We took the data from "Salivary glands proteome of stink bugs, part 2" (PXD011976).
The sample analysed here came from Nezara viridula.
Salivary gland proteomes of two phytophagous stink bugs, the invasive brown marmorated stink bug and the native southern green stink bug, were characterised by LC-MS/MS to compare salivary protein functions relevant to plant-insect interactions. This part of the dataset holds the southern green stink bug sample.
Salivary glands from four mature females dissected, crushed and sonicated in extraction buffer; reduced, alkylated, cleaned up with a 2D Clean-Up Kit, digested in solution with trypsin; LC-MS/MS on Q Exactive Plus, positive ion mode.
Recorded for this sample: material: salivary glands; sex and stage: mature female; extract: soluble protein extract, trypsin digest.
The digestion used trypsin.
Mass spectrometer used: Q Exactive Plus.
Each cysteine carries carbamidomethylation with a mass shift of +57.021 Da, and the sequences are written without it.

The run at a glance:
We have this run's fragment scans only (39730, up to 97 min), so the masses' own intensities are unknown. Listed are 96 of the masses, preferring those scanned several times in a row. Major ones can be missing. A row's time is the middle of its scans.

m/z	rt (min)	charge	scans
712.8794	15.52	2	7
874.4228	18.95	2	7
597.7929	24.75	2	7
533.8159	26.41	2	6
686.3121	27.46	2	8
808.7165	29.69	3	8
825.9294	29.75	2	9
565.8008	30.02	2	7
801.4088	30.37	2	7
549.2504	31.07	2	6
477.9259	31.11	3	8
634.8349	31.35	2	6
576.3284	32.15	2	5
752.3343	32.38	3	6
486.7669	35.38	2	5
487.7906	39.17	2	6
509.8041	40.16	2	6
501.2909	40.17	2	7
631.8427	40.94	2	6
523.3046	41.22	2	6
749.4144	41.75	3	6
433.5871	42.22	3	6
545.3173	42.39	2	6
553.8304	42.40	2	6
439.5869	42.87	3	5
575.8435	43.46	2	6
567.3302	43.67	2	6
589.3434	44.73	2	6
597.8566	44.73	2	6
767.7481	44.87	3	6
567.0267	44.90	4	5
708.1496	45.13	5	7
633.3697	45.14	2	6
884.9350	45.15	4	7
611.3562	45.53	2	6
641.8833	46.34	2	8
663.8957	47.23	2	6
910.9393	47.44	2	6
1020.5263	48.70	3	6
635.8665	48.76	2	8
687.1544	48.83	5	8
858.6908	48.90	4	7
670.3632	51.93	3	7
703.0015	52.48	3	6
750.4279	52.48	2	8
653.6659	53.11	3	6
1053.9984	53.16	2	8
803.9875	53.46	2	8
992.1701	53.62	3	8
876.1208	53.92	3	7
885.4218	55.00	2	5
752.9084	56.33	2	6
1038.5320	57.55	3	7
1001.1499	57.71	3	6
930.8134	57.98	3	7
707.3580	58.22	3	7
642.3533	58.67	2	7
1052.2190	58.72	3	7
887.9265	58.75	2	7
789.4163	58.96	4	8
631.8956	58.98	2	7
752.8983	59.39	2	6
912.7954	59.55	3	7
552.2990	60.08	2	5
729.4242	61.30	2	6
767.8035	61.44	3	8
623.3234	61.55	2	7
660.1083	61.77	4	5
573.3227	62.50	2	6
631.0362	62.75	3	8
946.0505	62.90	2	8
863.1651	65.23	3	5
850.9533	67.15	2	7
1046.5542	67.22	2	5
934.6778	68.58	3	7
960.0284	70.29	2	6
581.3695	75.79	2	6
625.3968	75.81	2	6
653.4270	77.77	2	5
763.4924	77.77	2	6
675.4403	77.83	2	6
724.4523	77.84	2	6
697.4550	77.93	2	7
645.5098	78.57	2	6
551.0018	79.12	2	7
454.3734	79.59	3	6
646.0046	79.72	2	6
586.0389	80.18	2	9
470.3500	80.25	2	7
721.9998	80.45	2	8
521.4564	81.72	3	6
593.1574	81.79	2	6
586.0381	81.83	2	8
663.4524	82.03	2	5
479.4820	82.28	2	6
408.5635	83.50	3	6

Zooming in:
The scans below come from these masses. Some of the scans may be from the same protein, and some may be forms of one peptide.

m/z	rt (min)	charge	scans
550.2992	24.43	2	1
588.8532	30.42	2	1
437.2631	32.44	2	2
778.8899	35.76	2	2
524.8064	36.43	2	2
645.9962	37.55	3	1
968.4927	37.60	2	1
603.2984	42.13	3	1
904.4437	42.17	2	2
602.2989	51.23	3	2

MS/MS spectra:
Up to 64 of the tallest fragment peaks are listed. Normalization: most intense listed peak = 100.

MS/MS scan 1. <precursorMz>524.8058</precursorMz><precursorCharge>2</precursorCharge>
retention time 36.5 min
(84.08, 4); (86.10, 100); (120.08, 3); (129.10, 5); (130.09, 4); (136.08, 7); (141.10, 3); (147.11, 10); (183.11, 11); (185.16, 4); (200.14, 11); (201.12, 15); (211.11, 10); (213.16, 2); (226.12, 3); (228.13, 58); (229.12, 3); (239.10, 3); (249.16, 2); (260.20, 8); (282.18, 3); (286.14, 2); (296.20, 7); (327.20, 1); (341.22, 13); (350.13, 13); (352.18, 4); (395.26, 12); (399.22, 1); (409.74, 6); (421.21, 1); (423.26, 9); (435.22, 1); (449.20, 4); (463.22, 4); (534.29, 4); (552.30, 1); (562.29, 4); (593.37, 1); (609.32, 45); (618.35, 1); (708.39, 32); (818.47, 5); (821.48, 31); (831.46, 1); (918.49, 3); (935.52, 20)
Ranking:
#1 INLVGEYIK, probability 99%
Assignments: 84.08 = imm. K-NH3, 86.10 = imm. L/I, 129.10 = y1-H2O, 130.09 = y1-NH3, 136.08 = imm. Y, 147.11 = y1, 185.16 = internal LV-CO, 200.14 = a2, 211.11 = b2-NH3, 213.16 = internal LV, 228.13 = b2, 260.20 = y2, 286.14 = internal VGE, 327.20 = internal NLV, 341.22 = b3, 350.13 = internal GEY, 399.22 = internal LVGE, 423.26 = y3, 449.20 = internal VGEY, 463.22 = internal GEYI, 534.29 = y4-H2O, 552.30 = y4, 609.32 = y5, 708.39 = y6, 821.48 = y7, 918.49 = y8-NH3, 935.52 = y8

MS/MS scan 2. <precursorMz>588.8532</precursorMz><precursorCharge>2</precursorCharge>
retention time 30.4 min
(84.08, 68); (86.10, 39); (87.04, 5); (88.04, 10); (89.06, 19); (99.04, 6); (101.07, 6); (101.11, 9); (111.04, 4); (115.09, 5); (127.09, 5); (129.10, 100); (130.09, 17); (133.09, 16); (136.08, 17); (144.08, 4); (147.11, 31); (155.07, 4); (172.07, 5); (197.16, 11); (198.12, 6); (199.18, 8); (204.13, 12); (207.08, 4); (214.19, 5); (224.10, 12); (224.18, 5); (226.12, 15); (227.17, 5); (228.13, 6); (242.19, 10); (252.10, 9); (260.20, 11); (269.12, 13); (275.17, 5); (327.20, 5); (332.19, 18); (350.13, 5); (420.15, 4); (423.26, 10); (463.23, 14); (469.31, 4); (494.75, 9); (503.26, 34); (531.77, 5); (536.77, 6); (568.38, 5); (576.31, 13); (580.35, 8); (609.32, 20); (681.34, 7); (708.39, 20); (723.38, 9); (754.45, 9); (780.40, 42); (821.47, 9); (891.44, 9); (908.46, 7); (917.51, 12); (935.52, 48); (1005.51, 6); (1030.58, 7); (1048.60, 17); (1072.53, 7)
Against scan 1, the neutral mass is about 128.09 Da heavier. Shared peaks include that scan's y1, y2, y3, y5, y6, y7 and y8. Shifted by that mass: that scan's b3 to 469.31 (b4 here).
Ranking:
#1 KINLVGEYIK, probability 99%
Assignments: 84.08 = imm. K-NH3, 86.10 = imm. L/I, 101.11 = a1, 129.10 = y1-H2O, 130.09 = y1-NH3, 136.08 = imm. Y, 147.11 = y1, 214.19 = a2, 224.18 = b2-H2O, 242.19 = b2, 260.20 = y2, 327.20 = internal NLV, 350.13 = internal GEY, 423.26 = y3, 469.31 = b4, 568.38 = b5, 609.32 = y5, 708.39 = y6, 754.45 = b7, 821.47 = y7, 917.51 = b8, 935.52 = y8, 1030.58 = b9, 1048.60 = y9

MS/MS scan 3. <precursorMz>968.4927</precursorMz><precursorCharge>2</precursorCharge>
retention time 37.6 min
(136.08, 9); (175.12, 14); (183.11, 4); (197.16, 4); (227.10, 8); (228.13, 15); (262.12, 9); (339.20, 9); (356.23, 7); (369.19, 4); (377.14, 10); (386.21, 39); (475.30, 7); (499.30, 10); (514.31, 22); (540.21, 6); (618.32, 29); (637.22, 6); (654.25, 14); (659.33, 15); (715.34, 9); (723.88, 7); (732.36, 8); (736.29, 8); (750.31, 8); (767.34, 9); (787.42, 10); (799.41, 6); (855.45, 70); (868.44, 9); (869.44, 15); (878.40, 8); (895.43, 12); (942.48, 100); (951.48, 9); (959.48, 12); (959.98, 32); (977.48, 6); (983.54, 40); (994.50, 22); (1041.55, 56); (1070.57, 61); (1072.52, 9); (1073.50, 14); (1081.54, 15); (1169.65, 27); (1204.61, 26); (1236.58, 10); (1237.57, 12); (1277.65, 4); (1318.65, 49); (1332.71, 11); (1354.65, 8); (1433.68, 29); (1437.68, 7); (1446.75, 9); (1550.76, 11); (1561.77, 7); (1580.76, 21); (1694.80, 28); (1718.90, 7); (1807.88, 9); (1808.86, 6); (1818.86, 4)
Ranking:
#1 KINFDNYVSPVCLPNR, probability 99%
Assignments: 136.08 = imm. Y, 175.12 = y1, 228.13 = internal IN, 262.12 = internal NF, 339.20 = b3-NH3, 356.23 = b3, 369.19 = y3-NH3, 377.14 = internal NFD, 386.21 = y3, 499.30 = y4, 540.21 = internal FDNY, 618.32 = b5, 659.33 = y5, 715.34 = b6-NH3, 732.36 = b6, 855.45 = y7, 878.40 = b7-NH3, 895.43 = b7, 942.48 = y8, 959.48 = precursor-H2O(2+), 959.98 = precursor-NH3(2+), 977.48 = b8-NH3, 994.50 = b8, 1041.55 = y9, 1081.54 = b9, 1204.61 = y10, 1277.65 = b11, 1318.65 = y11, 1433.68 = y12, 1437.68 = b12, 1550.76 = b13, 1580.76 = y13, 1694.80 = y14, 1807.88 = y15

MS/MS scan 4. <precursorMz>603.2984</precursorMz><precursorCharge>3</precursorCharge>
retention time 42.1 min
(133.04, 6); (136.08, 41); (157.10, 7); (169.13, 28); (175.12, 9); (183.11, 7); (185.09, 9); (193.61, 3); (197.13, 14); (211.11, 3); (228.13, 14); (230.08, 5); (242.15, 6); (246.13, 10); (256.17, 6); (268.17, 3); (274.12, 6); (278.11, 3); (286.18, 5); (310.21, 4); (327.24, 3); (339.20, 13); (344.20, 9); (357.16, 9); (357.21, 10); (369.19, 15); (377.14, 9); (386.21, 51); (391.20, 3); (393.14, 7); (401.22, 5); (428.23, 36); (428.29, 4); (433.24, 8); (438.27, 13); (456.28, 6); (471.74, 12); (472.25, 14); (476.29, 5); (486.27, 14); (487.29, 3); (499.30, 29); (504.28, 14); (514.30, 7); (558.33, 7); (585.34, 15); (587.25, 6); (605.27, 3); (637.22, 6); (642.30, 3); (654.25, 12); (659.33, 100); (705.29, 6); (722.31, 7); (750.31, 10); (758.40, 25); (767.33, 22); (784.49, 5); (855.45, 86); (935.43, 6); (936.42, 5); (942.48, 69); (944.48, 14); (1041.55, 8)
Relative to scan 3, the neutral mass is about 128.10 Da lighter. The peaks in common include scan 3's y1, y3, y4, y5, y7, y8 and y9. Moved by the same mass: that scan's b3 to 228.13 (b2 here), b7 to 767.33 (b6 here).
Ranking:
#1 INFDNYVSPVCLPNR, probability 99%
Assignments: 133.04 = imm. C(cam), 136.08 = imm. Y, 157.10 = internal SP-CO, 169.13 = internal PV-CO, 175.12 = y1, 185.09 = internal SP, 193.61 = y3(2+), 197.13 = internal PV, 211.11 = b2-NH3, 228.13 = b2, 230.08 = internal DN, 246.13 = internal CL-CO, 274.12 = internal CL, 278.11 = internal NY, 357.16 = internal PVC, 369.19 = y3-NH3, 377.14 = internal NFD, 386.21 = y3, 393.14 = internal DNY, 428.23 = y7(2+), 471.74 = y8(2+), 499.30 = y4, 587.25 = b5-NH3, 642.30 = y5-NH3, 659.33 = y5, 750.31 = b6-NH3, 758.40 = y6, 767.33 = b6, 855.45 = y7, 935.43 = b8-H2O, 942.48 = y8, 1041.55 = y9

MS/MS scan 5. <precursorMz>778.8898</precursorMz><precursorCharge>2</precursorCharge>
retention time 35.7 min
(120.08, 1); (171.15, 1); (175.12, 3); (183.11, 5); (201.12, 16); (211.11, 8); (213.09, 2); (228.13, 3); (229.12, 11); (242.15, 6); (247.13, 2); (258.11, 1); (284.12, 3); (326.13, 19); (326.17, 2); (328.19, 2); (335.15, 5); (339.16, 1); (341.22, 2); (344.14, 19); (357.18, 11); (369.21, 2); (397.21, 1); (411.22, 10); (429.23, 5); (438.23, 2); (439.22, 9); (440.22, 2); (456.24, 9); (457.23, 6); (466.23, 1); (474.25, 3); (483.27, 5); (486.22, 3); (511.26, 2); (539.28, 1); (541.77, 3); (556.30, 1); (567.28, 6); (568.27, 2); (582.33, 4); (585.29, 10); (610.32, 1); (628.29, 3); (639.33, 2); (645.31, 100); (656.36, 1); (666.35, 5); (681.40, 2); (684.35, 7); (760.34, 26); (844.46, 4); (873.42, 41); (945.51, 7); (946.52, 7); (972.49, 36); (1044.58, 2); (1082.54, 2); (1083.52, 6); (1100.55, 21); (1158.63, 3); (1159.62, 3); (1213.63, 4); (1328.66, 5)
Ranking:
#1 EVDLQVIDPNVCR, probability 99%
Assignments: 175.12 = y1, 201.12 = a2, 211.11 = b2-H2O, 213.09 = internal DP, 228.13 = internal QV, 229.12 = b2, 242.15 = internal LQ, 326.13 = b3-H2O, 326.17 = internal IDP, 328.19 = internal VDL, 335.15 = y2, 341.22 = internal LQV, 344.14 = b3, 357.18 = internal DLQ, 429.23 = a4, 439.22 = b4-H2O, 440.22 = internal IDPN, 456.24 = internal VDLQ, 457.23 = b4, 541.77 = y9-H2O(2+), 567.28 = b5-H2O, 585.29 = b5, 628.29 = y5-NH3, 645.31 = y5, 656.36 = a6, 666.35 = b6-H2O, 684.35 = b6, 760.34 = y6, 873.42 = y7, 972.49 = y8, 1082.54 = y9-H2O, 1083.52 = y9-NH3, 1100.55 = y9, 1213.63 = y10, 1328.66 = y11

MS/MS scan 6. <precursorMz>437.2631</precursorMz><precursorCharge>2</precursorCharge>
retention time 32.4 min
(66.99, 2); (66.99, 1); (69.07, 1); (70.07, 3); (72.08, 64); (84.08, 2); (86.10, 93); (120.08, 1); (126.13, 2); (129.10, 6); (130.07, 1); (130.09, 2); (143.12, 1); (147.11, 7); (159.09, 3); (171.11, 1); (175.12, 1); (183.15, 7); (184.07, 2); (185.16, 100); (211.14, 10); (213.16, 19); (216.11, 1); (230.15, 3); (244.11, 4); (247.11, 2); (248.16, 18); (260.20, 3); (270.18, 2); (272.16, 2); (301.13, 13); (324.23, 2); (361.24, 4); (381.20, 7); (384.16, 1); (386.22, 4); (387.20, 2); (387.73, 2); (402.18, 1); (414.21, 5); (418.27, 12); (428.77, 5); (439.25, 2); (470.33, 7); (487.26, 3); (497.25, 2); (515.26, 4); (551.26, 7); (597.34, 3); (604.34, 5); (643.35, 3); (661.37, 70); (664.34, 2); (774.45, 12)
Ranking:
#1 VIGWGLTK, probability 99%
Assignments: 72.08 = imm. V, 84.08 = imm. K-NH3, 86.10 = imm. L/I, 129.10 = y1-H2O, 130.09 = y1-NH3, 143.12 = internal IG-CO, 147.11 = y1, 159.09 = imm. W, 171.11 = internal IG, 185.16 = a2, 213.16 = b2, 216.11 = internal GW-CO, 230.15 = y2-H2O, 244.11 = internal GW, 248.16 = y2, 270.18 = b3, 272.16 = internal GLT, 301.13 = internal GWG, 361.24 = y3, 387.73 = y7(2+), 414.21 = internal IGWG, 418.27 = y4, 604.34 = y5, 643.35 = y6-H2O, 661.37 = y6, 774.45 = y7

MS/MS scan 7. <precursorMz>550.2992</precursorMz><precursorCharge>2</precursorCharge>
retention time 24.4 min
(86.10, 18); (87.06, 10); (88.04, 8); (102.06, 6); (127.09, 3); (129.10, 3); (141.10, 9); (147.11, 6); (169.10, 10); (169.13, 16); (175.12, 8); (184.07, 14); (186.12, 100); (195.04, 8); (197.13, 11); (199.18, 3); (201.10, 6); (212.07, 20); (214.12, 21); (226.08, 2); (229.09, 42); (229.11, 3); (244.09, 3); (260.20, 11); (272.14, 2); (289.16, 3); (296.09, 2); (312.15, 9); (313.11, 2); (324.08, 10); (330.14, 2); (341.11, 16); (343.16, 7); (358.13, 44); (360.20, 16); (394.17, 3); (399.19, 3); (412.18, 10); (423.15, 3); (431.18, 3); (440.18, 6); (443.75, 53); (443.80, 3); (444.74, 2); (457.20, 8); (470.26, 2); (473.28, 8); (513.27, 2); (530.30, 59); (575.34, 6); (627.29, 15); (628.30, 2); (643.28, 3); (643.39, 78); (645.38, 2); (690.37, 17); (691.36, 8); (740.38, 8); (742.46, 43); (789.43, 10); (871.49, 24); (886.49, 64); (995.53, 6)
Ranking:
#1 NNEVLGLANR, probability 99%
Assignments: 86.10 = imm. L/I, 87.06 = a1, 102.06 = imm. E, 175.12 = y1, 201.10 = a2, 212.07 = b2-NH3, 226.08 = internal NE-H2O, 229.09 = b2, 244.09 = internal NE, 272.14 = y2-NH3, 289.16 = y2, 330.14 = a3, 341.11 = b3-NH3, 343.16 = internal NEV, 358.13 = b3, 360.20 = y3, 440.18 = b4-NH3, 457.20 = b4, 473.28 = y4, 513.27 = y5-NH3, 530.30 = y5, 643.39 = y6, 742.46 = y7, 871.49 = y8

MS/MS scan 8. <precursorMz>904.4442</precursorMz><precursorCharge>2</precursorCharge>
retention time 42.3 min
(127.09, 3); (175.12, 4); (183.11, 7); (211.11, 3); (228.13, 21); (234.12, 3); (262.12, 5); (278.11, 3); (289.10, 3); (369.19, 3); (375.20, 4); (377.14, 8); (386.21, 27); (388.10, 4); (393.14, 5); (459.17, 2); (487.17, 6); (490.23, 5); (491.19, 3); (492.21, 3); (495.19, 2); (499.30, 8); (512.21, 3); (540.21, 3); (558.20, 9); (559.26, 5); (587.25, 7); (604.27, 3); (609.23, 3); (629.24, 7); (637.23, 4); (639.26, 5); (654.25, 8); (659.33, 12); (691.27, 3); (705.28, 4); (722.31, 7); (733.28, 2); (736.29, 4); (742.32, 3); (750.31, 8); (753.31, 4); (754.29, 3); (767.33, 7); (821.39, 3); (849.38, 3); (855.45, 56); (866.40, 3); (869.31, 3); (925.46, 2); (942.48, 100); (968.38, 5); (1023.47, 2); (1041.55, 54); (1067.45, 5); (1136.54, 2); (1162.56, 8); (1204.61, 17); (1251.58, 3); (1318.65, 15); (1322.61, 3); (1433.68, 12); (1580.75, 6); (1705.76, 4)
Same neutral mass as scan 4, at another charge and at about the same time. Shared peaks include scan 4's b6, y1, y3, y4, y5, y7, y8 and y9.
Ranking:
#1 INFDNYVSPVCLPNR, probability 99%
Assignments: 175.12 = y1, 211.11 = b2-NH3, 228.13 = b2, 234.12 = internal NF-CO, 262.12 = internal NF, 278.11 = internal NY, 369.19 = y3-NH3, 375.20 = b3, 377.14 = internal NFD, 386.21 = y3, 393.14 = internal DNY, 490.23 = b4, 491.19 = internal NFDN, 492.21 = internal DNYV, 499.30 = y4, 540.21 = internal FDNY, 587.25 = b5-NH3, 604.27 = b5, 659.33 = y5, 750.31 = b6-NH3, 767.33 = b6, 849.38 = b7-NH3, 855.45 = y7, 866.40 = b7, 925.46 = y8-NH3, 942.48 = y8, 1041.55 = y9, 1204.61 = y10, 1318.65 = y11, 1433.68 = y12, 1580.75 = y13

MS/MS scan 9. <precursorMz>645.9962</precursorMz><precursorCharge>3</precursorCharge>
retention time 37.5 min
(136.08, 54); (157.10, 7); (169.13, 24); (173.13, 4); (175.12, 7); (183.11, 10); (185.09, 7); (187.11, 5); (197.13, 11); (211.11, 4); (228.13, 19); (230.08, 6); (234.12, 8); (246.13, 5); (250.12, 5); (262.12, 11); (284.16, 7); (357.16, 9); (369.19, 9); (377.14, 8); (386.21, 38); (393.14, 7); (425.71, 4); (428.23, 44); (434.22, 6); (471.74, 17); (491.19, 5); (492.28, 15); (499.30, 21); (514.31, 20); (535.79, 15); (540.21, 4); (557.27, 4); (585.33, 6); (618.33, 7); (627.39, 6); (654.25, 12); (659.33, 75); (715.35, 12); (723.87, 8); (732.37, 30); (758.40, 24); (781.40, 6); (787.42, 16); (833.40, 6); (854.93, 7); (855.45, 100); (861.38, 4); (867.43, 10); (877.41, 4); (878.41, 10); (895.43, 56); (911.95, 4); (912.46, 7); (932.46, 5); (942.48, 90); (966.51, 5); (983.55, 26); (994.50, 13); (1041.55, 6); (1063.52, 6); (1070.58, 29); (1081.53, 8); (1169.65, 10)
Same neutral mass as scan 3, in a different charge state and at about the same time. Recurring here: scan 3's b9, y1, y3, y4, y5, y7, y8 and y9.
Ranking:
#1 KINFDNYVSPVCLPNR, probability 99%
Assignments: 136.08 = imm. Y, 157.10 = internal SP-CO, 169.13 = internal PV-CO, 175.12 = y1, 185.09 = internal SP, 187.11 = internal VS, 197.13 = internal PV, 228.13 = internal IN, 230.08 = internal DN, 234.12 = internal NF-CO, 262.12 = internal NF, 284.16 = internal VSP, 357.16 = internal PVC, 369.19 = y3-NH3, 377.14 = internal NFD, 386.21 = y3, 393.14 = internal DNY, 428.23 = y7(2+), 471.74 = y8(2+), 491.19 = internal NFDN, 499.30 = y4, 540.21 = internal FDNY, 618.33 = b5, 659.33 = y5, 715.35 = b6-NH3, 732.37 = b6, 758.40 = y6, 855.45 = y7, 867.43 = a7, 877.41 = b7-H2O, 878.41 = b7-NH3, 895.43 = b7, 942.48 = y8, 966.51 = a8, 994.50 = b8, 1041.55 = y9, 1063.52 = b9-H2O, 1081.53 = b9

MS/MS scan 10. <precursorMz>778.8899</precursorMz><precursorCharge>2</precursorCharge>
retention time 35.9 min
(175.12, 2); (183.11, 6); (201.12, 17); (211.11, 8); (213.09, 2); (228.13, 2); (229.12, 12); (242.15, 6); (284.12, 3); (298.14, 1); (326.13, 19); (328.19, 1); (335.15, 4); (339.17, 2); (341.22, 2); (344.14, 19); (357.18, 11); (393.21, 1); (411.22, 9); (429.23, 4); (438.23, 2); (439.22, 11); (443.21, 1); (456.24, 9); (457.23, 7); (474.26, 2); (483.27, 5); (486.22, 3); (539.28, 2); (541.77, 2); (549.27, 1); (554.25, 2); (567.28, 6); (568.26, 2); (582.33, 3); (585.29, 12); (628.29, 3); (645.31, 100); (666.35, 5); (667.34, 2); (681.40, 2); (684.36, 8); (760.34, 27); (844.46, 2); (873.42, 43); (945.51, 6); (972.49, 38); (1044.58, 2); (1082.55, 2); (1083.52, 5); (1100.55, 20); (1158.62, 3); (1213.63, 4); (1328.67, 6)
The same precursor as scan 5 and at about the same time. The peaks in common include that scan's y2, y5, y6, y7, y8, y9, y10 and y11.
Ranking:
#1 EVDLQVIDPNVCR, probability 99%
Assignments: 175.12 = y1, 201.12 = a2, 211.11 = b2-H2O, 213.09 = internal DP, 228.13 = internal QV, 229.12 = b2, 242.15 = internal LQ, 326.13 = b3-H2O, 328.19 = internal VDL, 335.15 = y2, 341.22 = internal LQV, 344.14 = b3, 357.18 = internal DLQ, 429.23 = a4, 439.22 = b4-H2O, 456.24 = internal VDLQ, 457.23 = b4, 541.77 = y9-H2O(2+), 567.28 = b5-H2O, 568.26 = b5-NH3, 585.29 = b5, 628.29 = y5-NH3, 645.31 = y5, 666.35 = b6-H2O, 684.36 = b6, 760.34 = y6, 873.42 = y7, 972.49 = y8, 1082.55 = y9-H2O, 1083.52 = y9-NH3, 1100.55 = y9, 1213.63 = y10, 1328.67 = y11

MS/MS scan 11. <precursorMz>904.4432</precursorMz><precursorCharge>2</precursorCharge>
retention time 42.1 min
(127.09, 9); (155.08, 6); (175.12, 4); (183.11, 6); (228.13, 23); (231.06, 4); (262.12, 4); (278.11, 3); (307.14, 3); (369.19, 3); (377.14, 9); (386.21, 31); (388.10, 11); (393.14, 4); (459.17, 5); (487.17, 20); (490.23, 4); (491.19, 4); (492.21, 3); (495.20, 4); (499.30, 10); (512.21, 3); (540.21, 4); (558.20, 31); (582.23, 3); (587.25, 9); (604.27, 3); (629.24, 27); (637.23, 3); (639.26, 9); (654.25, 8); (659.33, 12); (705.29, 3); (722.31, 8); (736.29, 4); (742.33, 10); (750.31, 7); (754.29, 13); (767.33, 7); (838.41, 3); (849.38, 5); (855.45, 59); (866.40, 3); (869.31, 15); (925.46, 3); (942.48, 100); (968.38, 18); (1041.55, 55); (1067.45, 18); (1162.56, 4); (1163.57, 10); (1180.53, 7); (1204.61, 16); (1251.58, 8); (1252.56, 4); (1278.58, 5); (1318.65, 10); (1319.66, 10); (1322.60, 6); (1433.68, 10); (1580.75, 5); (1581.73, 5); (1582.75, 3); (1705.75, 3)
The same neutral mass as scan 4, in a different charge state and at about the same time. Shared peaks include scan 4's b6, y1, y3, y4, y5, y7, y8 and y9.
Ranking:
#1 INFDNYVSPVCLPNR, probability 99%
Assignments: 175.12 = y1, 228.13 = b2, 262.12 = internal NF, 278.11 = internal NY, 369.19 = y3-NH3, 377.14 = internal NFD, 386.21 = y3, 393.14 = internal DNY, 490.23 = b4, 491.19 = internal NFDN, 492.21 = internal DNYV, 499.30 = y4, 540.21 = internal FDNY, 587.25 = b5-NH3, 604.27 = b5, 659.33 = y5, 750.31 = b6-NH3, 767.33 = b6, 838.41 = a7, 849.38 = b7-NH3, 855.45 = y7, 866.40 = b7, 925.46 = y8-NH3, 942.48 = y8, 1041.55 = y9, 1204.61 = y10, 1318.65 = y11, 1319.66 = y11 isotope, 1433.68 = y12, 1580.75 = y13

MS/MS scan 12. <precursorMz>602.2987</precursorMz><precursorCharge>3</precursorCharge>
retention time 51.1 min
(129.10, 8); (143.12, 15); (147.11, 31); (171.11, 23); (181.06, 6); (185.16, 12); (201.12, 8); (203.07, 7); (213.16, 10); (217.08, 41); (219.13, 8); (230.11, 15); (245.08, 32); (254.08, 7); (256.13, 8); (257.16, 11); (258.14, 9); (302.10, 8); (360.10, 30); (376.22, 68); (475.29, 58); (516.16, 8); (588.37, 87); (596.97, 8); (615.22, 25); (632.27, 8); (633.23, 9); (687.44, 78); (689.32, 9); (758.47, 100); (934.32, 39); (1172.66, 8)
Ranking:
#1 DEDSSVADDIAVLVTQK, probability 99%
Assignments: 129.10 = y1-H2O, 143.12 = internal VA-CO, 147.11 = y1, 171.11 = internal VA, 185.16 = internal VL-CO, 201.12 = internal VT, 203.07 = internal DS, 213.16 = internal VL, 217.08 = a2, 230.11 = internal TQ, 245.08 = b2, 257.16 = y2-H2O, 258.14 = y2-NH3, 302.10 = internal ADD, 360.10 = b3, 376.22 = y3, 475.29 = y4, 516.16 = b5-H2O, 588.37 = y5, 615.22 = b6-H2O, 633.23 = b6, 687.44 = y6, 758.47 = y7, 934.32 = b9, 1172.66 = y11

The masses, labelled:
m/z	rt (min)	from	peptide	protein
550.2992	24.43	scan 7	NNEVLGLANR	Peptidase S1 domain-containing protein (A0A9P0HFL5)
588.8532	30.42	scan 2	KINLVGEYIK	Peptidase S1 domain-containing protein (A0A9P0HFL5)
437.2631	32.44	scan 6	VIGWGLTK	Peptidase S1 domain-containing protein (A0A9P0HFL5)
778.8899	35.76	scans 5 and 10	EVDLQVIDPNVCR	Peptidase S1 domain-containing protein (A0A9P0HFL5)
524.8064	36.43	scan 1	INLVGEYIK	Peptidase S1 domain-containing protein (A0A9P0HFL5)
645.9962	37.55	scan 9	KINFDNYVSPVCLPNR	Peptidase S1 domain-containing protein (A0A9P0HFL5)
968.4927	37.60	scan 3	KINFDNYVSPVCLPNR	Peptidase S1 domain-containing protein (A0A9P0HFL5)
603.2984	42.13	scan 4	INFDNYVSPVCLPNR	Peptidase S1 domain-containing protein (A0A9P0HFL5)
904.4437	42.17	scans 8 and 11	INFDNYVSPVCLPNR	Peptidase S1 domain-containing protein (A0A9P0HFL5)
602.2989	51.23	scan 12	DEDSSVADDIAVLVTQK	Peptidase S1 domain-containing protein (A0A9P0HFL5)

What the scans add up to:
- Scans 1, 2, 3, 4, 5, 6, 7, 8, 9, 10, 11 and 12: 8 peptides of Peptidase S1 domain-containing protein (NEZAVI_LOCUS10084, A0A9P0HFL5). These scans cover residues 111-171 and 174-186 of its 274 residues.